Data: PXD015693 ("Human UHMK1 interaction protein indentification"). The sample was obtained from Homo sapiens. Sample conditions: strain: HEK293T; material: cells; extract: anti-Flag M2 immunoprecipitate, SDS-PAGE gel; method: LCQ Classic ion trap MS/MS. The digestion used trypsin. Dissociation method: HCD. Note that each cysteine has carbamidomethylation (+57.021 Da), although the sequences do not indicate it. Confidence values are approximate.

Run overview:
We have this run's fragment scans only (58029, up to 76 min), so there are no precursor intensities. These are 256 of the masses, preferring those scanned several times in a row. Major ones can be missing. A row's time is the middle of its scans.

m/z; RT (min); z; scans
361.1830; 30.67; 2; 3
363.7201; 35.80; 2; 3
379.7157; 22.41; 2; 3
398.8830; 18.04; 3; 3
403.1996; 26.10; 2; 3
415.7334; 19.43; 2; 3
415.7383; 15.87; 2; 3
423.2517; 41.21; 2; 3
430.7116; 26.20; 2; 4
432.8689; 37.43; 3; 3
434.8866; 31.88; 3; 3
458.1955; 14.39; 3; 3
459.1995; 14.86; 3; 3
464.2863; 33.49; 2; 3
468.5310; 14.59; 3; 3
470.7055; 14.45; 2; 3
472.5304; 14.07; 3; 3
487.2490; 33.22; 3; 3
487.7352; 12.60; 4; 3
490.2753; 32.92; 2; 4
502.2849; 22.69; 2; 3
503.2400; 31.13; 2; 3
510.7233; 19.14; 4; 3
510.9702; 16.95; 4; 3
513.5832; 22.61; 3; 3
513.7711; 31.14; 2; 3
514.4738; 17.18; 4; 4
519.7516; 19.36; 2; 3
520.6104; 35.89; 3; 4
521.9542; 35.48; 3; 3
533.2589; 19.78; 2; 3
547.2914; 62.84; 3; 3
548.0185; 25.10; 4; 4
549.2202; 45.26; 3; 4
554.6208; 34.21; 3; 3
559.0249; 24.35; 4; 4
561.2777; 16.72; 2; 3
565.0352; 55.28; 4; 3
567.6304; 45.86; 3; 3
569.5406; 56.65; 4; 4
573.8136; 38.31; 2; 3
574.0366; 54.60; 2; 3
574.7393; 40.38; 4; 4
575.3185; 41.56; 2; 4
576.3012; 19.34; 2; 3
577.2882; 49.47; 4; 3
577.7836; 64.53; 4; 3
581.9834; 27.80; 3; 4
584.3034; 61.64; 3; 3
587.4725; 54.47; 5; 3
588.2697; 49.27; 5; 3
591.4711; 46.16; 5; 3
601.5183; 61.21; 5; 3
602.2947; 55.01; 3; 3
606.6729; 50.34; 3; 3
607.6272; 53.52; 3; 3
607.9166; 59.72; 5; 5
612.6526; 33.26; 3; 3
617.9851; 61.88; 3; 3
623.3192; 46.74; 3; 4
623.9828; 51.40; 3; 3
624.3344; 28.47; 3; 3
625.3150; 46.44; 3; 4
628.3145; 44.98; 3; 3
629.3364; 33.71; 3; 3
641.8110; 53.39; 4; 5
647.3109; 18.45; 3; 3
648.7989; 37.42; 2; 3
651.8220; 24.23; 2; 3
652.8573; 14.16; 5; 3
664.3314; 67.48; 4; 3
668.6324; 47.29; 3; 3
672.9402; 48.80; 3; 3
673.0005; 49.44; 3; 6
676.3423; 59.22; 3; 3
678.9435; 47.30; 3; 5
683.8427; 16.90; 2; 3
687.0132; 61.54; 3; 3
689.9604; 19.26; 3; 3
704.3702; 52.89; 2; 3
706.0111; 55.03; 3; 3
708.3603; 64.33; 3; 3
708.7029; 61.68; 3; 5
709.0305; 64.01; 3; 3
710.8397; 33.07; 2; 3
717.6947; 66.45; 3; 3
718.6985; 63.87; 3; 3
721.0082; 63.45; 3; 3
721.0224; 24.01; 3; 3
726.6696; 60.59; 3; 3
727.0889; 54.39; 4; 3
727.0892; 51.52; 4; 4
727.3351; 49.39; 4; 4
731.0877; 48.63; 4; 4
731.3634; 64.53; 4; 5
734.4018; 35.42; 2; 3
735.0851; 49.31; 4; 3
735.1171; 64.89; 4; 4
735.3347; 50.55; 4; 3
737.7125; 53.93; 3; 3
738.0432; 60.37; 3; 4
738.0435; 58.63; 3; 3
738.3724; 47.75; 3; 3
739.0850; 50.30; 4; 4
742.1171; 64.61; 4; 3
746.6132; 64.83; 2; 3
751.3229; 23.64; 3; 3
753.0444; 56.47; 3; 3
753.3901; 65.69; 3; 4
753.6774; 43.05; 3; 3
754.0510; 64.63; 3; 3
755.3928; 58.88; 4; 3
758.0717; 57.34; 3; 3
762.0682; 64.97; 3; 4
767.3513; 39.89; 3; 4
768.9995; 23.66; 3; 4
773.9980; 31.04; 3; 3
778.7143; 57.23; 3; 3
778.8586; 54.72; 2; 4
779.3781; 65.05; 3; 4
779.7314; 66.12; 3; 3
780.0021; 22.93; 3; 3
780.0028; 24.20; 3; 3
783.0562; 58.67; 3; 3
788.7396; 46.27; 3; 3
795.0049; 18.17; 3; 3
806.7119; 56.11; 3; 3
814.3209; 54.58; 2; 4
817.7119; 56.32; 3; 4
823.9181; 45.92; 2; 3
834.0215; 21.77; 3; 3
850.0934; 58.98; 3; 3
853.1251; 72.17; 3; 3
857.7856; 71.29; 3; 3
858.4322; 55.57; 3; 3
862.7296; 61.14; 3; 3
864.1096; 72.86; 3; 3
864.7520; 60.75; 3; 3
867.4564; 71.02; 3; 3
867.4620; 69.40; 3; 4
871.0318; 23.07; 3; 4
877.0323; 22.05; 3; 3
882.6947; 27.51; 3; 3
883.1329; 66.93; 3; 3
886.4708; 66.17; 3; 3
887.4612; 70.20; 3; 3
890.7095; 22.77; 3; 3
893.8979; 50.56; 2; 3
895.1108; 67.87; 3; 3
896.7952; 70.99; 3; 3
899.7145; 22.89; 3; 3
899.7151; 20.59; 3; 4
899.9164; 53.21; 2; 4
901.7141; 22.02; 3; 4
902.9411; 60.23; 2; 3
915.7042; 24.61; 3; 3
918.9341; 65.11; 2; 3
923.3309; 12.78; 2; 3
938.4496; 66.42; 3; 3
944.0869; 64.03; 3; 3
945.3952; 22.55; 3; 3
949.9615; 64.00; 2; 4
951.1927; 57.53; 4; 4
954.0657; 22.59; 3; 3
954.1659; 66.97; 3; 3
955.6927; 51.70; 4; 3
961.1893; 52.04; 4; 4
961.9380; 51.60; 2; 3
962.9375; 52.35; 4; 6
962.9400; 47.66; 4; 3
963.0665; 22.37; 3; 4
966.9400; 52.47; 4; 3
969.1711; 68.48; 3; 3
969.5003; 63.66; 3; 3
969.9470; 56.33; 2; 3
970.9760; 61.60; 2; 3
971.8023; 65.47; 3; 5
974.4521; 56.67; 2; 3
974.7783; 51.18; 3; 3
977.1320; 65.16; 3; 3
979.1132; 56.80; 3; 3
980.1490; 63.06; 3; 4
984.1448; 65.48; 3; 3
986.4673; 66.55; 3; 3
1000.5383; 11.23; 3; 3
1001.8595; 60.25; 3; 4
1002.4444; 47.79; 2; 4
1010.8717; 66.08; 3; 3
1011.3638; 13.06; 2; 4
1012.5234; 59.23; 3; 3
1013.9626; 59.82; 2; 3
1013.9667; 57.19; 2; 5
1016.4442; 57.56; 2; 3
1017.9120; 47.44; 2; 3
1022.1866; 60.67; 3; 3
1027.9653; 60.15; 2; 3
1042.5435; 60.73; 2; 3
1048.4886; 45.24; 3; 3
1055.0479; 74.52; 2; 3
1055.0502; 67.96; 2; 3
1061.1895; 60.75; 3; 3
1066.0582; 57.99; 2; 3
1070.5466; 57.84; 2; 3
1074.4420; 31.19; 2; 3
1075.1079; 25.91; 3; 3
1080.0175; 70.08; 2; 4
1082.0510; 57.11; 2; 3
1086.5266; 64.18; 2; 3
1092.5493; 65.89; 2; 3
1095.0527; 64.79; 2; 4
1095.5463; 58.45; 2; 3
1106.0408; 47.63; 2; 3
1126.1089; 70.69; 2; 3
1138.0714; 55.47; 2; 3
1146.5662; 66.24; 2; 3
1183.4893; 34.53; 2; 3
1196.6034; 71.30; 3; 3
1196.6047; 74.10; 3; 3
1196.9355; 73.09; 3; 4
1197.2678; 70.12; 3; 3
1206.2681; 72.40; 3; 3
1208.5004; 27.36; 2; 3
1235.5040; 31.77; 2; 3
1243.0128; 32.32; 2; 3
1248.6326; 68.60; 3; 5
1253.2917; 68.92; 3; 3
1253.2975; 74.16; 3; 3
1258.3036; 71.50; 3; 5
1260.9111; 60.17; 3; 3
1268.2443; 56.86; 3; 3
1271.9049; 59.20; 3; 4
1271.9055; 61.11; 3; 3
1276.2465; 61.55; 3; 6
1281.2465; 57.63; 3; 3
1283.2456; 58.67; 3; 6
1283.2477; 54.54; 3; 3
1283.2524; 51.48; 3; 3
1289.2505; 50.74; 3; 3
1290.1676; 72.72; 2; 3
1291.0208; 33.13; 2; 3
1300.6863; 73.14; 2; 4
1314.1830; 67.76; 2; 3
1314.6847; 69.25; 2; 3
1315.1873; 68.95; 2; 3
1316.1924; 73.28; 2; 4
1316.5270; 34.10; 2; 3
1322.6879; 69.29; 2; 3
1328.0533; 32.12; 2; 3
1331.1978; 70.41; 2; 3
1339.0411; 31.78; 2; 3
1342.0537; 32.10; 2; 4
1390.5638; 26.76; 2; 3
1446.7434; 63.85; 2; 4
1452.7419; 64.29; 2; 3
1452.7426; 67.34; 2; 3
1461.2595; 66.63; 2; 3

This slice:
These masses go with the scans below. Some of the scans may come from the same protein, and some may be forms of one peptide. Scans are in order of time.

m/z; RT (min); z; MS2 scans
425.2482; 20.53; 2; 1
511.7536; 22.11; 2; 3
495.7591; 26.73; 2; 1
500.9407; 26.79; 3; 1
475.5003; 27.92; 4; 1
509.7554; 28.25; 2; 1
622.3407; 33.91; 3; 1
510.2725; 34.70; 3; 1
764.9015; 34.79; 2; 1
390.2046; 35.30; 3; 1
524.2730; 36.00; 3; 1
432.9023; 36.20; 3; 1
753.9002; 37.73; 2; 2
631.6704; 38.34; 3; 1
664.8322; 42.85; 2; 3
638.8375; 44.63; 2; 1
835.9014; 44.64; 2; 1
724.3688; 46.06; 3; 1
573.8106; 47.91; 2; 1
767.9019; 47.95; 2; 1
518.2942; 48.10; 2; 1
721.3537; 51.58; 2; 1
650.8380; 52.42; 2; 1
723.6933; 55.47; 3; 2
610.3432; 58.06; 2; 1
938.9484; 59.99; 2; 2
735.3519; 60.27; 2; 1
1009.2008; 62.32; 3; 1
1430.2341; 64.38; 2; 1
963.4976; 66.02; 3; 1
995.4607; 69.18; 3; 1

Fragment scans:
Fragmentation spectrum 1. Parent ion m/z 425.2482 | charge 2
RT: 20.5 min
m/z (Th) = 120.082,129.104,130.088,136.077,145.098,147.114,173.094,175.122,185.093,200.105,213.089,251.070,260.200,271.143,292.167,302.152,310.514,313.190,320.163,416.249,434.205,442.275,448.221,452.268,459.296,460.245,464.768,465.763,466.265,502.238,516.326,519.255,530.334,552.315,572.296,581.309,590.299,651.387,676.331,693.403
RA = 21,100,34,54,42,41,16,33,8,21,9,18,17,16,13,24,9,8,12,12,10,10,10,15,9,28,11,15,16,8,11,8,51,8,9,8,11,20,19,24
Best hit: [Formyl]-KYAQAIK
Chance of being right: 85%
Protein: General transcription factor II-I (GTF2I, P78347)
Assignments: 129.104 a1 | 130.088 y1-NH3 | 136.077 Imm-Y | 147.114 y1 | 200.105 int. AQ | 260.200 y2 | 271.143 int. AQA | 292.167 a2 | 302.152 b2-H2O | 313.190 int. QAI | 320.163 b2 | 434.205 int. YAQA | 442.275 y4-NH3 | 459.296 y4 | 502.238 b4-NH3 | 519.255 b4 | 530.334 y5 | 590.299 b5 | 693.403 y6

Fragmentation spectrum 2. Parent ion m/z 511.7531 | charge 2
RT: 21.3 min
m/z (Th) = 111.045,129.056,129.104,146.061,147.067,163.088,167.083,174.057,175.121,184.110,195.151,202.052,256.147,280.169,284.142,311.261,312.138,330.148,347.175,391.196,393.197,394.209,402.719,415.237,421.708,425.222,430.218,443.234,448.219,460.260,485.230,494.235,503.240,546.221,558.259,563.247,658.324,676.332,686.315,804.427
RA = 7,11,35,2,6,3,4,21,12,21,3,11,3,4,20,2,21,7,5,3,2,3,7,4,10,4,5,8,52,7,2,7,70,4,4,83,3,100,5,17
Best hit: W[Dioxidation]KIDGSER
Chance of being right: 90%
Assignments: 175.121 y1 | 330.148 b2-NH3 | 347.175 b2 | 391.196 y3 | 394.209 y7-NH3 2+ | 402.719 y7 2+ | 443.234 b3-NH3 | 448.219 y4 | 460.260 b3 | 503.240 p-NH3 2+ | 546.221 y5-NH3 | 558.259 b4-NH3 | 563.247 y5 | 658.324 y6-H2O | 676.332 y6 | 804.427 y7

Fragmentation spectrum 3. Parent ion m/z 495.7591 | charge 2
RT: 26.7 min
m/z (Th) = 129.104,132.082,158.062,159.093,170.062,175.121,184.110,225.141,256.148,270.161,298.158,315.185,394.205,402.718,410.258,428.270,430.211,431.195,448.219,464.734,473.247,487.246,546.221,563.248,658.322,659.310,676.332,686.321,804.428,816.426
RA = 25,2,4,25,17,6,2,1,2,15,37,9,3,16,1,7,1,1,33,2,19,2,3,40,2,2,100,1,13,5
Compared with scan 2, the neutral mass is about 31.99 Da lighter. Recurring here: scan 2's y1, y4, y5, y6, y7 and y7 2+. Moved by the same mass: that scan's b2 to 315.185, b3 to 428.270.
Best hit: WKIDGSER
Chance of being right: 99%
Assignments: 159.093 Imm-W | 175.121 y1 | 298.158 b2-NH3 | 315.185 b2 | 394.205 y7-NH3 2+ | 402.718 y7 2+ | 410.258 b3-H2O | 428.270 b3 | 430.211 y4-H2O | 431.195 y4-NH3 | 448.219 y4 | 487.246 p-NH3 2+ | 546.221 y5-NH3 | 563.248 y5 | 658.322 y6-H2O | 659.310 y6-NH3 | 676.332 y6 | 804.428 y7

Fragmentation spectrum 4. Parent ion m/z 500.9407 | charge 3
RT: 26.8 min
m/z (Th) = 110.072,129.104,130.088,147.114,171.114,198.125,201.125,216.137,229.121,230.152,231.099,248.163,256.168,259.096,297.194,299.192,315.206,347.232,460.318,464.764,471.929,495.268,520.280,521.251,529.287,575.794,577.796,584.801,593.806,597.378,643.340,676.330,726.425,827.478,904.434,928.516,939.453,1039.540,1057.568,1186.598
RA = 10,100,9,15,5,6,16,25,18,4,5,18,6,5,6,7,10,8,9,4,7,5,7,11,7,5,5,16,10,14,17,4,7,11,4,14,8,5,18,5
Best hit: SKVEETTEHLVTK
Chance of being right: 99%
Protein: Kinesin-like protein KIF11 (KIF11, P52732)
Assignments: 110.072 Imm-H | 129.104 y1-H2O | 130.088 y1-NH3 | 147.114 y1 | 198.125 b2-H2O | 201.125 int. VT | 216.137 b2 | 229.121 int. VE | 230.152 y2-H2O | 231.099 int. ET | 248.163 y2 | 259.096 int. EE | 297.194 b3-H2O | 299.192 y5 2+ | 315.206 b3 | 347.232 y3 | 460.318 y4 | 464.764 y8 2+ | 471.929 y12 3+ | 495.268 p-NH3 3+ | 520.280 y9-H2O 2+ | 521.251 b9 2+ | 529.287 y9 2+ | 577.796 b10 2+ | 584.801 y10-H2O 2+ | 593.806 y10 2+ | 597.378 y5 | 643.340 y11 2+ | 726.425 y6 | 827.478 y7 | 904.434 b8 | 928.516 y8 | 1057.568 y9 | 1186.598 y10

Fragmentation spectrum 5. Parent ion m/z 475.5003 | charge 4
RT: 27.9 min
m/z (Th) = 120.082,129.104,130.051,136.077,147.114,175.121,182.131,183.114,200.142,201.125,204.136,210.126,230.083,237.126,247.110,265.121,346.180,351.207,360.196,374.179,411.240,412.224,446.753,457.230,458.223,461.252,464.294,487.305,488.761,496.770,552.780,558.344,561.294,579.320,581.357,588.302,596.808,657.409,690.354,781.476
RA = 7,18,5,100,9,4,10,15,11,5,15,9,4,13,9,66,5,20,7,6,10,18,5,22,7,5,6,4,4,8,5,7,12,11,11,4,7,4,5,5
Best hit: KKAVDQHNAEAQDIFGK
Chance of being right: 90%
Protein: Kinesin-like protein KIF11 (KIF11, P52732)
Assignments: 120.082 Imm-F | 129.104 b2 2+ | 147.114 y1 | 204.136 y2 | 351.207 y3 | 461.252 b8 2+ | 464.294 y4 | 496.770 b9 2+ | 552.780 b10-NH3 2+ | 561.294 b10 2+ | 579.320 y5 | 588.302 b11-NH3 2+ | 596.808 b11 2+ | 690.354 y6-NH3

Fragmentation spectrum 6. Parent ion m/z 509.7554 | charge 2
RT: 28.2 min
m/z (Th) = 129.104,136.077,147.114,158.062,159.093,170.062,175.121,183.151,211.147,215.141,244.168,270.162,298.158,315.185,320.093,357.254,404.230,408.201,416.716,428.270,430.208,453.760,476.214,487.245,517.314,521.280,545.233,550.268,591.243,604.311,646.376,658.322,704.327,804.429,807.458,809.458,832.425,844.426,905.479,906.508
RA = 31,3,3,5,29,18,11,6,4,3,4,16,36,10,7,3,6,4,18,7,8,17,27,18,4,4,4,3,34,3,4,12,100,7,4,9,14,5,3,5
Against scan 3, the neutral mass is about 27.99 Da heavier. Recurring here: scan 3's b2, b3 and y1. Shifted by that mass, divided by the ion's charge: that scan's y4 to 476.214, y5 to 591.243, y6 to 704.327, y7 to 832.425, y7 2+ to 416.716.
Best hit: WKIDGS[Formyl]ER
Chance of being right: 85%
Assignments: 159.093 Imm-W | 175.121 y1 | 298.158 b2-NH3 | 315.185 b2 | 408.201 y7-NH3 2+ | 416.716 y7 2+ | 428.270 b3 | 476.214 y4 | 591.243 y5 | 704.327 y6 | 832.425 y7

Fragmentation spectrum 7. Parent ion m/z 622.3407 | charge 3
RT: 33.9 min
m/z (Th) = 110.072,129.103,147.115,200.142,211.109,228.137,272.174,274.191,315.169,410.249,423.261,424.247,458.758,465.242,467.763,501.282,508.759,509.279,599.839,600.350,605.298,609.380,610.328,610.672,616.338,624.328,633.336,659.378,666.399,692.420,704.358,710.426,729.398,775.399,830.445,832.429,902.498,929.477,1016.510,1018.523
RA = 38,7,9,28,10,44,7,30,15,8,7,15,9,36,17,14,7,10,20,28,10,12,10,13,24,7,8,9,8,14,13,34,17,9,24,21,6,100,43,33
Best hit: RPELLTHSTTEVTQPR
Chance of being right: 99%
Protein: General transcription factor II-I (GTF2I, P78347)
Assignments: 110.072 Imm-H | 272.174 y2 | 424.247 b7 2+ | 458.758 b8-H2O 2+ | 467.763 b8 2+ | 501.282 y4 | 509.279 b9-H2O 2+ | 600.350 y5 | 609.380 b5 | 616.338 p-H2O 3+ | 624.328 b11-H2O 2+ | 633.336 b11 2+ | 692.420 b6-H2O | 710.426 b6 | 729.398 y6 | 830.445 y7 | 1018.523 y9

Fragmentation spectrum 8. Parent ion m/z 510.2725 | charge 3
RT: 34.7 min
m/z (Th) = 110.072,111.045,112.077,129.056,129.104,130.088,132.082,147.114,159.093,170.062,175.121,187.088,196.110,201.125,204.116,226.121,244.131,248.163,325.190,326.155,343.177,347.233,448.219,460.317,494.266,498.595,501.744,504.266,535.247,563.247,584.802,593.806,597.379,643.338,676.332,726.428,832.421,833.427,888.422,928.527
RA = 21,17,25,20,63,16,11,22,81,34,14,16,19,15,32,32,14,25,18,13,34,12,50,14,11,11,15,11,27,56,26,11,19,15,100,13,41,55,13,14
Best hit: [Formyl]-SKVEETTEHLVTK
Chance of being right: 50%
Competing matches: S[Formyl]KVEETTEHLVTK - 35%
Positional isomers that this scan does not fully resolve.
Protein: Kinesin-like protein KIF11 (KIF11, P52732)
Assignments for the first candidate: 110.072 Imm-H | 129.104 y1-H2O | 130.088 y1-NH3 | 147.114 y1 | 226.121 b2-H2O | 244.131 b2 | 248.163 y2 | 325.190 b3-H2O | 347.233 y3 | 460.317 y4 | 504.266 p-H2O 3+ | 535.247 b9 2+ | 584.802 y10-H2O 2+ | 593.806 y10 2+ | 597.379 y5 | 643.338 y11 2+ | 726.428 y6 | 928.527 y8

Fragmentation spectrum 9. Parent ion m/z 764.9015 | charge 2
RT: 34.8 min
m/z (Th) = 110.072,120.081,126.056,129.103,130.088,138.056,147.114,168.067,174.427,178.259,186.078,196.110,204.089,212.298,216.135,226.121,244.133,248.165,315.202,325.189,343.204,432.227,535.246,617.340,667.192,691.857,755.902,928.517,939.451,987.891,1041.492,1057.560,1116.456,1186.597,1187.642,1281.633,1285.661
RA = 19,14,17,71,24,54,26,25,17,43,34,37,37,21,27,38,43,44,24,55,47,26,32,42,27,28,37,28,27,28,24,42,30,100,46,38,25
Compared with scan 4, the neutral mass is about 27.99 Da heavier. Shared peaks include scan 4's y1, y2, y8, y9 and y10. Moved by the same mass, divided by the ion's charge: that scan's b3 to 343.204, b9 2+ to 535.246.
Best hit: [Formyl]-SKVEETTEHLVTK
Chance of being right: 65%
Competing matches: S[Formyl]KVEETTEHLVTK - 25%
Positional isomers that this scan does not fully resolve.
Protein: Kinesin-like protein KIF11 (KIF11, P52732)
Assignments for the first candidate: 110.072 Imm-H | 129.103 y1-H2O | 130.088 y1-NH3 | 147.114 y1 | 216.135 a2 | 226.121 b2-H2O | 244.133 b2 | 248.165 y2 | 315.202 a3 | 325.189 b3-H2O | 343.204 b3 | 535.246 b9 2+ | 691.857 b12 2+ | 755.902 p-H2O 2+ | 928.517 y8 | 1057.560 y9 | 1186.597 y10 | 1281.633 b11 | 1285.661 y11

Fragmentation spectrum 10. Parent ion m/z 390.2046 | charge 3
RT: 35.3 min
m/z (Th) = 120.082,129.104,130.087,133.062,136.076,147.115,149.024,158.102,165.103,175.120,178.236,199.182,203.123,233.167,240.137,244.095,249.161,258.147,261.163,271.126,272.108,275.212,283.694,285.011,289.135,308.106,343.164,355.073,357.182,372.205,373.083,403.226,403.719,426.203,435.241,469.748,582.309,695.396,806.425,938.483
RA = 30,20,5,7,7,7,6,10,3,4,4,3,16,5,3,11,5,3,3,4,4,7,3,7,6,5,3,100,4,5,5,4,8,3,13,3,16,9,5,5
Best hit: MVDQLFCKK
Chance of being right: 99%
Protein: General transcription factor II-I (GTF2I, P78347)
Assignments: 120.082 Imm-F | 129.104 y1-H2O | 130.087 y1-NH3 | 147.115 y1 | 203.123 a2 | 275.212 y2 | 343.164 int. VDQ | 357.182 int. DQL | 403.719 y6-NH3 2+ | 435.241 y3 | 469.748 y7 2+ | 582.309 y4 | 695.396 y5 | 806.425 y6-NH3 | 938.483 y7

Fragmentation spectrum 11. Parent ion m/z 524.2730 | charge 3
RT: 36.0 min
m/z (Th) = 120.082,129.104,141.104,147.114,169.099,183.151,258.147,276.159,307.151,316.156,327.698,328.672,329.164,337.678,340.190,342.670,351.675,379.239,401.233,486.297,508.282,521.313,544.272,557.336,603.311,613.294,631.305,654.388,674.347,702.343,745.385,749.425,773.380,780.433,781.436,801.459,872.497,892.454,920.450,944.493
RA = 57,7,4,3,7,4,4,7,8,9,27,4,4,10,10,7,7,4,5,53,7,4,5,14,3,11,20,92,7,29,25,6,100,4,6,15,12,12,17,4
Best hit: GTAAAAAAAAAAAAAGEGAR
Chance of being right: 60%
Protein: Magnesium transporter NIPA1 (NIPA1, Q7RTP0), if the peptide is right
Assignments: 307.151 y7-H2O 2+ | 316.156 y7 2+ | 342.670 y8-H2O 2+ | 351.675 y8 2+ | 613.294 y7-H2O | 631.305 y7 | 702.343 y8 | 773.380 y9

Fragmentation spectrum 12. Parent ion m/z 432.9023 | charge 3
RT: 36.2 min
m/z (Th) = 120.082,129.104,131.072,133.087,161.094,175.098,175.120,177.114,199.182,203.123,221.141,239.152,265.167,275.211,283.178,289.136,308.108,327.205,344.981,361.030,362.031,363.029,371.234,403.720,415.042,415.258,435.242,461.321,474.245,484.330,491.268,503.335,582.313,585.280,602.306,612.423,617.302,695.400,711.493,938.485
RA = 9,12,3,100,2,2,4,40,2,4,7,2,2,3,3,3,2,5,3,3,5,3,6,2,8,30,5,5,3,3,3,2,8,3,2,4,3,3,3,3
Relative to scan 10, this peptide measures about 128.09 Da heavier. The peaks in common include that scan's y2, y3, y4, y5 and y7.
Best hit: KMVDQLFCKK
Chance of being right: 90%
Protein: General transcription factor II-I (GTF2I, P78347)
Assignments: 120.082 Imm-F | 129.104 y1-H2O | 275.211 y2 | 403.720 y6-NH3 2+ | 435.242 y3 | 474.245 b4 | 582.313 y4 | 585.280 b5-NH3 | 602.306 b5 | 695.400 y5 | 938.485 y7

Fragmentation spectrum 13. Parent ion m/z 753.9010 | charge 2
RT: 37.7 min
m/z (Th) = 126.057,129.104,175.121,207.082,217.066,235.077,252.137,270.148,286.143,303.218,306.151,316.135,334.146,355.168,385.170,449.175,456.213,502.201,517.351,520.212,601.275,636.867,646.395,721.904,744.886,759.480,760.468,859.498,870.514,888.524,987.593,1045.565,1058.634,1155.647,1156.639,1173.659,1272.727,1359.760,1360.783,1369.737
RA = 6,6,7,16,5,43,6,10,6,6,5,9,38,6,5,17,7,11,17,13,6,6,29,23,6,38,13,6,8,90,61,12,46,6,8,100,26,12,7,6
Best hit: M[Oxidation]SVDAVEIETLRK
Chance of being right: 99%
Protein: General transcription factor II-I (GTF2I, P78347)
Assignments: 129.104 y1-H2O | 207.082 a2 | 217.066 b2-H2O | 235.077 b2 | 270.148 b3-CH4SO | 286.143 int. VDA | 303.218 y2 | 306.151 a3 | 316.135 b3-H2O | 334.146 b3 | 449.175 b4 | 456.213 b5-CH4SO | 502.201 b5-H2O | 517.351 y4 | 520.212 b5 | 601.275 b6-H2O | 636.867 y11 2+ | 646.395 y5 | 721.904 p-CH4SO 2+ | 759.480 y6 | 870.514 y7-H2O | 888.524 y7 | 987.593 y8 | 1058.634 y9 | 1155.647 y10-H2O | 1156.639 y10-NH3 | 1173.659 y10 | 1272.727 y11 | 1359.760 y12

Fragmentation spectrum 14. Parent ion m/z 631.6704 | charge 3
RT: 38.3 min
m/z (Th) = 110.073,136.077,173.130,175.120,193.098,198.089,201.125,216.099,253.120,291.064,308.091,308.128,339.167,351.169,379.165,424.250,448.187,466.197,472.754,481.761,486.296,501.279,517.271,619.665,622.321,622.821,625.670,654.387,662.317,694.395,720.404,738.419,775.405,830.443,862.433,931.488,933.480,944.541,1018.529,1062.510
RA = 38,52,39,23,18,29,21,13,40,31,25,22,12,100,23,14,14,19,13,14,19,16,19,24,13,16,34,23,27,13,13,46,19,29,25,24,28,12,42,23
Best hit: [Formyl]-RPELLTHSTTEVTQPR
Chance of being right: 15%
Competing matches: RPELLT[Formyl]HSTTEVTQPR - 10%
Positional isomers that this scan does not fully resolve.
Protein: General transcription factor II-I (GTF2I, P78347), if the peptide is right
Assignments for the first candidate: 110.073 Imm-H | 175.120 y1 | 472.754 b8-H2O 2+ | 481.761 b8 2+ | 501.279 y4 | 625.670 p-H2O 3+ | 720.404 b6-H2O | 738.419 b6 | 830.443 y7 | 931.488 y8 | 1018.529 y9

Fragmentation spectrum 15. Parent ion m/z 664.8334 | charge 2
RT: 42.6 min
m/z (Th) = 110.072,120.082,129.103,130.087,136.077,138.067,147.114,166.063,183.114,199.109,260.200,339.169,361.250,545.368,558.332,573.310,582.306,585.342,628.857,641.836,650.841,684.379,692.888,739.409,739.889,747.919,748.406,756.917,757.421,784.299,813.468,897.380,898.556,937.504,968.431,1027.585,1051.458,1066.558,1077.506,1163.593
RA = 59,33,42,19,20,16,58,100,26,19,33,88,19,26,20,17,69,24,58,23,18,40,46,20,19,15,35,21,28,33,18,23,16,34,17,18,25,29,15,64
Best hit: [Formyl]-HPENYDLATLK
Chance of being right: 90%
Protein: General transcription factor II-I (GTF2I, P78347) (or a close relative)
Assignments: 110.072 Imm-H | 129.103 y1-H2O | 130.087 y1-NH3 | 136.077 Imm-Y | 138.067 a1 | 147.114 y1 | 166.063 b1 | 260.200 y2 | 361.250 y3 | 545.368 y5 | 573.310 y10-H2O 2+ | 582.306 y10 2+ | 784.299 b6 | 897.380 b7 | 937.504 y8 | 968.431 b8 | 1051.458 b9-H2O | 1066.558 y9 | 1163.593 y10

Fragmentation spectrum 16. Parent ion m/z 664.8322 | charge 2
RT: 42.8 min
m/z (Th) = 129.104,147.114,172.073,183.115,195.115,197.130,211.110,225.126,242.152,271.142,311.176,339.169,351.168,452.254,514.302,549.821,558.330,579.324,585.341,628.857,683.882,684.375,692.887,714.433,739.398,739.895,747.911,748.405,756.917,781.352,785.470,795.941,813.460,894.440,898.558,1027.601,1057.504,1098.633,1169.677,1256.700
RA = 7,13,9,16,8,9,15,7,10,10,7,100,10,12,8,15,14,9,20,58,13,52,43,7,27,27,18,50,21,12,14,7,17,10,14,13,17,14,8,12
Best hit: unidentified

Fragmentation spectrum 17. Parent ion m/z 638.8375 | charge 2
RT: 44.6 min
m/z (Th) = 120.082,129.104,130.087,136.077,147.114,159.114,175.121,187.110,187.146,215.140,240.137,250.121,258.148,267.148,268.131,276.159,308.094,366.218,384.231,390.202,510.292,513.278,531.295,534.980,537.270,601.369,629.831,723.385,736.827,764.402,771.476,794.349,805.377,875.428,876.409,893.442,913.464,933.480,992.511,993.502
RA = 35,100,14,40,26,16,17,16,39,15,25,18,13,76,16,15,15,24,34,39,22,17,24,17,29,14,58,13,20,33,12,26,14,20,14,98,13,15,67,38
Best hit: [Formyl]-QKVENLFNEK
Chance of being right: 80%
Competing matches: QK[Formyl]VENLFNEK - 5%
Positional isomers that this scan does not fully resolve.
Protein: General transcription factor II-I (GTF2I, P78347)
Assignments for the first candidate: 120.082 Imm-F | 129.104 y1-H2O | 130.087 y1-NH3 | 147.114 y1 | 258.148 y2-H2O | 267.148 b2-H2O | 268.131 b2-NH3 | 276.159 y2 | 366.218 b3-H2O | 384.231 b3 | 390.202 y3 | 513.278 b4 | 537.270 y4 | 629.831 p-H2O 2+ | 723.385 b6-NH3 | 764.402 y6 | 875.428 y7-H2O | 876.409 y7-NH3 | 893.442 y7 | 992.511 y8

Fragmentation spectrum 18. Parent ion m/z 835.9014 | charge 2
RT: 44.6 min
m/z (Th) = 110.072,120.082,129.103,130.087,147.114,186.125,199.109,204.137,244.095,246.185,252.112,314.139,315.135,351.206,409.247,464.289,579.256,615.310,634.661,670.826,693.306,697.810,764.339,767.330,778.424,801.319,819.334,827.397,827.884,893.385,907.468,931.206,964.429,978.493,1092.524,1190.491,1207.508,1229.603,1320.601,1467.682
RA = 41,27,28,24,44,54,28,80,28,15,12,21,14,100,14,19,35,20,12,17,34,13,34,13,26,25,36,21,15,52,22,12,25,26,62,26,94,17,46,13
Against scan 5, the neutral mass is about 228.18 Da lighter. Shared peaks include that scan's y1, y2, y3 and y4.
Best hit: [Formyl]-AVDQHNAEAQDIFGK
Chance of being right: 80%
Protein: Kinesin-like protein KIF11 (KIF11, P52732), if the peptide is right
Assignments: 110.072 Imm-H | 120.082 Imm-F | 129.103 y1-H2O | 130.087 y1-NH3 | 147.114 y1 | 186.125 y2-H2O | 199.109 b2 | 204.137 y2 | 244.095 int. DQ | 252.112 int. HN | 314.139 b3 | 315.135 int. NAE | 351.206 y3 | 464.289 y4 | 579.256 b5 | 615.310 y11 2+ | 670.826 y12-NH3 2+ | 693.306 b6 | 764.339 b7 | 778.424 y7 | 827.397 p-NH3 2+ | 893.385 b8 | 907.468 y8 | 964.429 b9 | 978.493 y9 | 1092.524 y10 | 1190.491 b11-NH3 | 1207.508 b11 | 1229.603 y11 | 1320.601 b12 | 1467.682 b13

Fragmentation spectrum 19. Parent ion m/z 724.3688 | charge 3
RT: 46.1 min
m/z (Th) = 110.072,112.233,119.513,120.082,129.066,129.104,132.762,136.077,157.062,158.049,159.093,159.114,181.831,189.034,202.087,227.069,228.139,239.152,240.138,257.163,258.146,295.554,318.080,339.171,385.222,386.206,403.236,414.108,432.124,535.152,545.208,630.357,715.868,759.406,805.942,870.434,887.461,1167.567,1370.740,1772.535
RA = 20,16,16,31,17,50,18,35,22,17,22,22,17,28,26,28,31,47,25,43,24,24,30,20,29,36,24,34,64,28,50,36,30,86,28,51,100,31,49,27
Best hit: [Formyl]-CENIQKPLSSVQENIQQK
Chance of being right: 90%
Protein: Kinesin-like protein KIF11 (KIF11, P52732)
Assignments: 129.104 y1-H2O | 189.034 b1 | 228.139 int. NI | 257.163 y2-H2O | 258.146 y2-NH3 | 318.080 b2 | 385.222 y3-H2O | 386.206 y3-NH3 | 403.236 y3 | 414.108 b3-H2O | 432.124 b3 | 545.208 b4 | 630.357 y5 | 759.406 y6 | 870.434 y7-NH3 | 887.461 y7 | 1167.567 b10-H2O | 1370.740 y12

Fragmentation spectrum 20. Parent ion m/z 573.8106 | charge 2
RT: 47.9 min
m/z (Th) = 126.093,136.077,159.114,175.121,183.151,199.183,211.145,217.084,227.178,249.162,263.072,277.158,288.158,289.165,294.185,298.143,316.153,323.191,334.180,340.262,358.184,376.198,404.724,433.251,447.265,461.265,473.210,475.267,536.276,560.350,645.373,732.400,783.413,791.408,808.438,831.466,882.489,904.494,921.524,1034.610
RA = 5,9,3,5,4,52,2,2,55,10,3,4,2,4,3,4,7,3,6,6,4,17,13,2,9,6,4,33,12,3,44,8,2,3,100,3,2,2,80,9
Best hit: [Formyl]-STVVPVPYEK
Chance of being right: 20%
Competing matches: S[Formyl]TVVPVPYEK - 10%; ST[Formyl]VVPVPYEK - 5%
Positional isomers that this scan does not fully resolve.
Protein: General transcription factor II-I (GTF2I, P78347), if the peptide is right
Assignments for the first candidate: 136.077 Imm-Y | 217.084 b2 | 288.158 a3 | 298.143 b3-H2O | 316.153 b3 | 536.276 y4 | 732.400 y6 | 831.466 y7

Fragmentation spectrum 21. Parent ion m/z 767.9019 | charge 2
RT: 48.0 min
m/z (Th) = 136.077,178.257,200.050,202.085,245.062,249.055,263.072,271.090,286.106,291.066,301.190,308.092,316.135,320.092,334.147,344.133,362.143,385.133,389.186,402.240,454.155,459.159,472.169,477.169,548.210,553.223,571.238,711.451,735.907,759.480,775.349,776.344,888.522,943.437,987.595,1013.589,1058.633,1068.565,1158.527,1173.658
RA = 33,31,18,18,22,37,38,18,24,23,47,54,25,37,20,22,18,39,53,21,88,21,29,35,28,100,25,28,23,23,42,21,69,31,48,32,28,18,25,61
Against scan 13, the neutral mass is about 28.00 Da heavier. The peaks in common include scan 13's y6, y7, y8, y9 and y10. Shifted by that mass: that scan's b2 to 263.072, b3 to 362.143, b4 to 477.169, b5 to 548.210.
Best hit: M[Oxidation]S[Formyl]VDAVEIETLRK
Chance of being right: 80%
Competing matches: [Formyl]-M[Oxidation]SVDAVEIETLRK - 10%
Positional isomers that this scan does not fully resolve.
Protein: General transcription factor II-I (GTF2I, P78347)
Assignments for the first candidate: 245.062 b2-H2O | 263.072 b2 | 334.147 a3 | 344.133 b3-H2O | 362.143 b3 | 459.159 b4-H2O | 477.169 b4 | 548.210 b5 | 759.480 y6 | 888.522 y7 | 987.595 y8 | 1058.633 y9 | 1173.658 y10

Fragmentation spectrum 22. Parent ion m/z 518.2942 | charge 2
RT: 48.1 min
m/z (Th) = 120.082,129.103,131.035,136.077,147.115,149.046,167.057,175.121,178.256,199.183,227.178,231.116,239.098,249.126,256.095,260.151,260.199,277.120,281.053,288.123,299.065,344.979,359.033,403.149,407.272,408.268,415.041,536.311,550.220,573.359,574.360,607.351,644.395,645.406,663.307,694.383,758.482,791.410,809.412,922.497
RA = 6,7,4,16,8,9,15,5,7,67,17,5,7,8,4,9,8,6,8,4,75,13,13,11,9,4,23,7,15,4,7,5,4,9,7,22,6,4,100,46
Best hit: ILDSAEFIK
Chance of being right: 99%
Protein: General transcription factor II-I (GTF2I, P78347)
Assignments: 120.082 Imm-F | 129.103 y1-H2O | 147.115 y1 | 199.183 a2 | 227.178 b2 | 249.126 int. EF-CO | 260.199 y2 | 277.120 int. EF | 288.123 int. SAE | 403.149 int. DSAE | 407.272 y3 | 536.311 y4 | 607.351 y5 | 694.383 y6 | 809.412 y7 | 922.497 y8

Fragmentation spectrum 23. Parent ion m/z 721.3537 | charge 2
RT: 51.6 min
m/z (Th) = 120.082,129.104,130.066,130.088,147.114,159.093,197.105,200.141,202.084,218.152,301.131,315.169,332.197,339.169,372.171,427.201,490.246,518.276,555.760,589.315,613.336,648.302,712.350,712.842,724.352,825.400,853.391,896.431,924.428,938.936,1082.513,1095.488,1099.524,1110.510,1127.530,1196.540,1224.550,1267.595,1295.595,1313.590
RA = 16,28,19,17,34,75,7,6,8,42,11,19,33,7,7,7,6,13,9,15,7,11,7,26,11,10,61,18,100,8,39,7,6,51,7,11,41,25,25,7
Best hit: GREFSFEAWNAK
Chance of being right: 99%
Protein: General transcription factor II-I (GTF2I, P78347)
Assignments: 120.082 Imm-F | 129.104 y1-H2O | 130.088 y1-NH3 | 147.114 y1 | 159.093 Imm-W | 197.105 b2-NH3 | 200.141 y2-H2O | 218.152 y2 | 301.131 int. WN | 315.169 y3-NH3 | 332.197 y3 | 372.171 int. AWN | 427.201 b7 2+ | 490.246 b4 | 518.276 y4 | 555.760 b9 2+ | 589.315 y5 | 648.302 b11 2+ | 712.350 p-H2O 2+ | 712.842 p-NH3 2+ | 724.352 b6 | 825.400 a7 | 853.391 b7 | 896.431 a8 | 924.428 b8 | 1082.513 y9-NH3 | 1099.524 y9 | 1110.510 b9 | 1224.550 b10 | 1267.595 a11 | 1295.595 b11

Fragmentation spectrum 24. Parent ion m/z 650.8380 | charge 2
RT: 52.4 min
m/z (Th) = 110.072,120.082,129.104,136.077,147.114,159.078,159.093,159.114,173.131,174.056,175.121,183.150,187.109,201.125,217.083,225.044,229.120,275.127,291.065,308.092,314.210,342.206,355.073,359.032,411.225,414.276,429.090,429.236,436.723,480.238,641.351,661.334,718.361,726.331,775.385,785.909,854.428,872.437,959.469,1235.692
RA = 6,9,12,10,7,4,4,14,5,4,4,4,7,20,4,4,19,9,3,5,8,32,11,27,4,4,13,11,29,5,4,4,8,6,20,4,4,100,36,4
Best hit: [Formyl]-SILSPGGSCGPIK
Chance of being right: 70%
Competing matches: S[Formyl]ILSPGGSCGPIK - 15%
Positional isomers that this scan does not fully resolve.
Protein: General transcription factor II-I (GTF2I, P78347)
Assignments for the first candidate: 129.104 y1-H2O | 147.114 y1 | 201.125 a2 | 229.120 b2 | 314.210 a3 | 342.206 b3 | 411.225 b4-H2O | 414.276 y4 | 429.236 b4 | 436.723 y9 2+ | 480.238 y10 2+ | 661.334 y6 | 718.361 y7 | 775.385 y8 | 854.428 y9-H2O | 872.437 y9 | 959.469 y10

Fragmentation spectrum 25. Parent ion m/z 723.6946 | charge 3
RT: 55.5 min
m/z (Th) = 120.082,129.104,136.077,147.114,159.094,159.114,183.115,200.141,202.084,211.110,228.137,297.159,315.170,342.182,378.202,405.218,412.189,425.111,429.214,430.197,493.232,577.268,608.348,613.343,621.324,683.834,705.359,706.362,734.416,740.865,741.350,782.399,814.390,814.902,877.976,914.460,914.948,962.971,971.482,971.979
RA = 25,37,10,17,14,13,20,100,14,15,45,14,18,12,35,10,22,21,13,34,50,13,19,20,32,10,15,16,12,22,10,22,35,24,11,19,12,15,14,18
Best hit: NLNSLFNNM[Oxidation]EELIKDGSSK
Chance of being right: 99%
Protein: Kinesin-like protein KIF11 (KIF11, P52732)
Assignments: 120.082 Imm-F | 129.104 y1-H2O | 147.114 y1 | 200.141 a2 | 202.084 int. NS | 211.110 b2-NH3 | 228.137 b2 | 297.159 int. LNS-H2O | 315.170 int. LNS | 342.182 b3 | 378.202 y4 | 412.189 b4-NH3 | 429.214 b4 | 493.232 y5 | 621.324 y6 | 683.834 y12 2+ | 734.416 y7 | 740.865 y13 2+ | 782.399 y14-CH4SO 2+ | 814.390 y14 2+ | 914.460 y16 2+ | 962.971 y17-NH3 2+ | 971.482 y17 2+ | 971.979 y17 2+ iso1

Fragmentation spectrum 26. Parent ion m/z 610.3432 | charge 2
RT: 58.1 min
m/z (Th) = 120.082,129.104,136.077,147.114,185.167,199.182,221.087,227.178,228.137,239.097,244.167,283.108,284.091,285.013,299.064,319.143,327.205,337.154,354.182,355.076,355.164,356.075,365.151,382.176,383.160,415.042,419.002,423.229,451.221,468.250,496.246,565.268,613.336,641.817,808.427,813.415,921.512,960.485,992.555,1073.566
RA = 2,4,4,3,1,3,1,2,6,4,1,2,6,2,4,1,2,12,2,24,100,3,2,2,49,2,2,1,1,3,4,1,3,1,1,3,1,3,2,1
Best hit: [Formyl]-RILDSAEFIK
Chance of being right: 20%
Competing matches: RILDS[Formyl]AEFIK - 10%
Positional isomers that this scan does not fully resolve.
Protein: General transcription factor II-I (GTF2I, P78347), if the peptide is right
Assignments for the first candidate: 120.082 Imm-F | 129.104 y1-H2O | 147.114 y1 | 613.336 b5 | 813.415 b7 | 960.485 b8 | 1073.566 b9

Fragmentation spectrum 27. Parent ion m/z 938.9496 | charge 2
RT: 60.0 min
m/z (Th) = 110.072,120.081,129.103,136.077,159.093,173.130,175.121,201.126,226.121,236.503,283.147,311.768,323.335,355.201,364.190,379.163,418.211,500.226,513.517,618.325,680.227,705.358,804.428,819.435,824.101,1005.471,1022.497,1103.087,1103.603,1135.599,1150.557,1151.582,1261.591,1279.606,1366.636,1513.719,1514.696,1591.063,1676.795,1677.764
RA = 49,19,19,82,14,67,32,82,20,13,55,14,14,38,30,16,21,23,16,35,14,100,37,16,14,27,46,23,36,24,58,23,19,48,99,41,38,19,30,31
Best hit: TVYFSEQW[Dioxidation]VSSLNER
Chance of being right: 90%
Protein: Kinesin-like protein KIF11 (KIF11, P52732)
Assignments: 120.081 Imm-F | 136.077 Imm-Y | 159.093 Imm-W | 173.130 a2 | 175.121 y1 | 201.126 b2 | 364.190 b3 | 418.211 y3 | 618.325 y5 | 705.358 y6 | 804.428 y7 | 1005.471 y8-NH3 | 1022.497 y8 | 1150.557 y9 | 1261.591 y10-H2O | 1279.606 y10 | 1366.636 y11 | 1513.719 y12

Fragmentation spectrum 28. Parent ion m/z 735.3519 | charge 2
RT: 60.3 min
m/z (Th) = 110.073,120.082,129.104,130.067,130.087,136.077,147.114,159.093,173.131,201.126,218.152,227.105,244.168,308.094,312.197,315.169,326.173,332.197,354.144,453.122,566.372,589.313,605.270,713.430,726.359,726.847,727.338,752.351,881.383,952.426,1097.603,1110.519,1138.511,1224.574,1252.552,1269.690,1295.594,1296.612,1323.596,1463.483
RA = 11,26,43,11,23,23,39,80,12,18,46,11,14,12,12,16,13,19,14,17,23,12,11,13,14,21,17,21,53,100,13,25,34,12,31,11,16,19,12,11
Relative to scan 23, this peptide measures about 28.00 Da heavier. Shared peaks include that scan's y1, y2, y3 and y5. Shifted by that mass: that scan's b6 to 752.351, b7 to 881.383, b8 to 952.426, b9 to 1138.511, b10 to 1252.552.
Best hit: [Formyl]-GREFSFEAWNAK
Chance of being right: 65%
Competing matches: GREFS[Formyl]FEAWNAK - 10%
Positional isomers that this scan does not fully resolve.
Protein: General transcription factor II-I (GTF2I, P78347), if the peptide is right
Assignments for the first candidate: 120.082 Imm-F | 129.104 y1-H2O | 130.087 y1-NH3 | 147.114 y1 | 159.093 Imm-W | 201.126 y2-NH3 | 218.152 y2 | 315.169 y3-NH3 | 332.197 y3 | 354.144 b3-NH3 | 589.313 y5 | 605.270 b5 | 726.359 p-H2O 2+ | 726.847 p-NH3 2+ | 752.351 b6 | 881.383 b7 | 952.426 b8 | 1110.519 a9 | 1138.511 b9 | 1252.552 b10 | 1295.594 a11 | 1323.596 b11

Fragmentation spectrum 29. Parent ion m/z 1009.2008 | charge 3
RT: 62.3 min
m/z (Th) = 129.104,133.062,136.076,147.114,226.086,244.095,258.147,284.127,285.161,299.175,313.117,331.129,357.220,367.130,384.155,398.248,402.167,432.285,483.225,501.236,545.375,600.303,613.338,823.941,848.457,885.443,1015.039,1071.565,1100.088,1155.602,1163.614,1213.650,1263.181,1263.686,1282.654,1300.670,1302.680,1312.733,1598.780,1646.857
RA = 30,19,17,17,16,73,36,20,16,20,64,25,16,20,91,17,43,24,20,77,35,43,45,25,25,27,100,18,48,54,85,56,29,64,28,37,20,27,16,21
Against scan 15, this peptide measures about 1696.93 Da heavier. The peaks in common include scan 15's y1, y5 and y10.
Best hit: DQSAVVVQGLPEGVAFKHPENYDLATLK
Chance of being right: 99%
Protein: General transcription factor II-I (GTF2I, P78347)
Assignments: 129.104 y1-H2O | 136.076 Imm-Y | 147.114 y1 | 226.086 b2-H2O | 244.095 b2 | 258.147 int. SAV | 284.127 int. PEG | 285.161 int. VQG | 299.175 int. QGL | 313.117 b3-H2O | 331.129 b3 | 357.220 int. SAVV | 384.155 b4-H2O | 402.167 b4 | 432.285 y4 | 483.225 b5-H2O | 501.236 b5 | 545.375 y5 | 600.303 b6 | 823.941 y14 2+ | 1015.039 y18 2+ | 1071.565 y19 2+ | 1100.088 y20 2+ | 1155.602 y21-NH3 2+ | 1163.614 y10 | 1213.650 y22 2+ | 1263.181 y23 2+ | 1263.686 y23 2+ iso1 | 1282.654 y11-H2O | 1300.670 y11 | 1312.733 y24 2+ | 1646.857 y14

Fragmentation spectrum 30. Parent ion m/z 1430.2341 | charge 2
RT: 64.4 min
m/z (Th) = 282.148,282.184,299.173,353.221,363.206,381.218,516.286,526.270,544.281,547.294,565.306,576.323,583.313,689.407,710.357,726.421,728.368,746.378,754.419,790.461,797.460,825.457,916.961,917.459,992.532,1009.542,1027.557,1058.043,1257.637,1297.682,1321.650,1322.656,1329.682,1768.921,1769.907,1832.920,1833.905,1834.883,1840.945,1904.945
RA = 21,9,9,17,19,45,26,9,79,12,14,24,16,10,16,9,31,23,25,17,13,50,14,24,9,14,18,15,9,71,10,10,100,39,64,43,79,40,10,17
Best hit: TTPPSVYPLAPGSAAQTN[Ammonia-loss]SM[Oxidation]VTLGCLVK
Chance of being right: 30%
Competing matches: TTPPSVYPLAPGSAAQ[Ammonia-loss]TNSM[Oxidation]VTLGCLVK - 5%
Positional isomers that this scan does not fully resolve.
Assignments for the first candidate: 282.148 b3-H2O | 282.184 int. PLA | 381.218 int. PPSV | 544.281 int. PPSVY | 565.306 b6-H2O | 576.323 y5 | 583.313 b6 | 689.407 y6 | 728.368 b7-H2O | 746.378 b7 | 790.461 y7 | 916.961 y18 2+ | 917.459 y18 2+ iso1 | 1009.542 b10-H2O | 1027.557 b10 | 1321.650 y12 | 1322.656 y12 iso1 | 1832.920 y18

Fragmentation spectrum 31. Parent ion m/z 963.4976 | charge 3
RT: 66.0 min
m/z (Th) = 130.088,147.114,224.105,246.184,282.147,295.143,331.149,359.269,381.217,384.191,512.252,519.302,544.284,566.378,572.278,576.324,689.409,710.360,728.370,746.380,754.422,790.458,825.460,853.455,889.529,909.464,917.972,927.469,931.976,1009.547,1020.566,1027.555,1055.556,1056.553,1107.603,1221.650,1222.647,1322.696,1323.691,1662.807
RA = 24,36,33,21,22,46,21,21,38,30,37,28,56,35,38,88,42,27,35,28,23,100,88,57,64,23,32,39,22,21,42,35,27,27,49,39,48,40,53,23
Best hit: TTPPSVYPLAPGS[Formyl]AAQTNSMVTLGCLVK
Chance of being right: 25%
Assignments: 130.088 y1-NH3 | 147.114 y1 | 246.184 y2 | 282.147 b3-H2O | 331.149 int. LGC | 359.269 y3 | 381.217 int. PPSV | 519.302 y4 | 544.284 int. PPSVY | 576.324 y5 | 689.409 y6 | 728.370 b7-H2O | 746.380 b7 | 790.458 y7 | 889.529 y8 | 1009.547 b10-H2O | 1020.566 y9 | 1027.555 b10 | 1107.603 y10 | 1221.650 y11 | 1222.647 y11 iso1 | 1322.696 y12 | 1323.691 y12 iso1

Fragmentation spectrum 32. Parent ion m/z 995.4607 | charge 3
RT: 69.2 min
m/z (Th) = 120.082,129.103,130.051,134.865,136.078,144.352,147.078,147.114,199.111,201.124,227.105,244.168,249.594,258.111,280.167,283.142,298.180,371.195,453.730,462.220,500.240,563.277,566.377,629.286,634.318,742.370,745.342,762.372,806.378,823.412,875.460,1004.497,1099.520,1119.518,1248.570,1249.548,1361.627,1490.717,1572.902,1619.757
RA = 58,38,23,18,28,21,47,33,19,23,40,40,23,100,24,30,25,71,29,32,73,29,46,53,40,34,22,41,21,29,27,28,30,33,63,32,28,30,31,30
Best hit: ETQM[Oxidation]EEMKTQLEELEDELQATEDAK
Chance of being right: 65%
Competing matches: ETQMEEM[Oxidation]KTQLEELEDELQATEDAK - 25%
Positional isomers that this scan does not fully resolve.
Protein: Myosin-11 (MYH11, P35749)
Assignments for the first candidate: 129.103 y1-H2O | 147.114 y1 | 201.124 y2-NH3 | 371.195 int. QLE | 462.220 y4 | 500.240 int. QLEE | 563.277 y5 | 634.318 y6 | 745.342 y7-NH3 | 762.372 y7 | 875.460 y8 | 1004.497 y9 | 1119.518 y10 | 1248.570 y11 | 1361.627 y12 | 1490.717 y13 | 1619.757 y14

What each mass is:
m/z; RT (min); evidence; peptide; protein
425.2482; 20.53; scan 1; [Formyl]-KYAQAIK; GTF2I
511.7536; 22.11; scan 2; W[Dioxidation]KIDGSER; -
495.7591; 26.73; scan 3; WKIDGSER; -
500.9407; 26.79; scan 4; SKVEETTEHLVTK; KIF11
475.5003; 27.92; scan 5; KKAVDQHNAEAQDIFGK; KIF11
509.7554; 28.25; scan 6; WKIDGS[Formyl]ER; -
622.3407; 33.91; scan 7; RPELLTHSTTEVTQPR; GTF2I
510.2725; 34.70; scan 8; [Formyl]-SKVEETTEHLVTK (site uncertain); KIF11
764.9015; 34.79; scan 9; [Formyl]-SKVEETTEHLVTK (site uncertain); KIF11
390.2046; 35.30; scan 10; MVDQLFCKK; GTF2I
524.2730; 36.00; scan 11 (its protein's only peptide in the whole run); GTAAAAAAAAAAAAAGEGAR (uncertain); NIPA1, if the peptide is right (rests on one peptide)
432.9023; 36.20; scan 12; KMVDQLFCKK; GTF2I
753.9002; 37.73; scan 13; M[Oxidation]SVDAVEIETLRK; GTF2I
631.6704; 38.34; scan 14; [Formyl]-RPELLTHSTTEVTQPR (only a guess); GTF2I, if the peptide is right
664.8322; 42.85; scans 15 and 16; [Formyl]-HPENYDLATLK; GTF2I (or a close relative)
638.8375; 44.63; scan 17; [Formyl]-QKVENLFNEK (site uncertain); GTF2I
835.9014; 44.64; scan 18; [Formyl]-AVDQHNAEAQDIFGK (uncertain); KIF11, if the peptide is right
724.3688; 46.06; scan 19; [Formyl]-CENIQKPLSSVQENIQQK; KIF11
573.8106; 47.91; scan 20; [Formyl]-STVVPVPYEK (only a guess); GTF2I, if the peptide is right
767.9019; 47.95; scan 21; M[Oxidation]S[Formyl]VDAVEIETLRK (site uncertain); GTF2I
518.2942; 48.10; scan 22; ILDSAEFIK; GTF2I
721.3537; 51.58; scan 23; GREFSFEAWNAK; GTF2I
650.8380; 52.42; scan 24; [Formyl]-SILSPGGSCGPIK (site uncertain); GTF2I
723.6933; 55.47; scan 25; NLNSLFNNM[Oxidation]EELIKDGSSK; KIF11
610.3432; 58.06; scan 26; [Formyl]-RILDSAEFIK (only a guess); GTF2I, if the peptide is right
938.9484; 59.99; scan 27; TVYFSEQW[Dioxidation]VSSLNER; KIF11
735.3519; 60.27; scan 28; [Formyl]-GREFSFEAWNAK (uncertain); GTF2I, if the peptide is right
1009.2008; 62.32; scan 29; DQSAVVVQGLPEGVAFKHPENYDLATLK; GTF2I
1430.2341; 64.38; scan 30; TTPPSVYPLAPGSAAQTN[Ammonia-loss]SM[Oxidation]VTLGCLVK (only a guess); -
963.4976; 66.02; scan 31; TTPPSVYPLAPGS[Formyl]AAQTNSMVTLGCLVK (only a guess); -
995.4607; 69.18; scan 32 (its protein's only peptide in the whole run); ETQM[Oxidation]EEMKTQLEELEDELQATEDAK (site uncertain); MYH11 (rests on one peptide)

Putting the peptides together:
- Scans 1, 7, 10, 12, 13, 15, 17, 21, 22, 23, 24 and 29: 11 peptides of General transcription factor II-I (GTF2I, P78347). These scans cover residues 102-114, 144-171, 207-219, 372-378, 468-477, 540-555, 718-729, 735-744 and 929-937 of its 998 residues. 1 of the peptides could also come from a close relative. Scans 14, 20, 26 and 28 may belong here too.
- Scans 4, 5, 8, 9, 19, 25 and 27: 5 peptides of Kinesin-like protein KIF11 (KIF11, P52732). These scans cover residues 520-555, 740-757, 826-840 and 1033-1045 of its 1056 residues. Scan 18 may belong here too.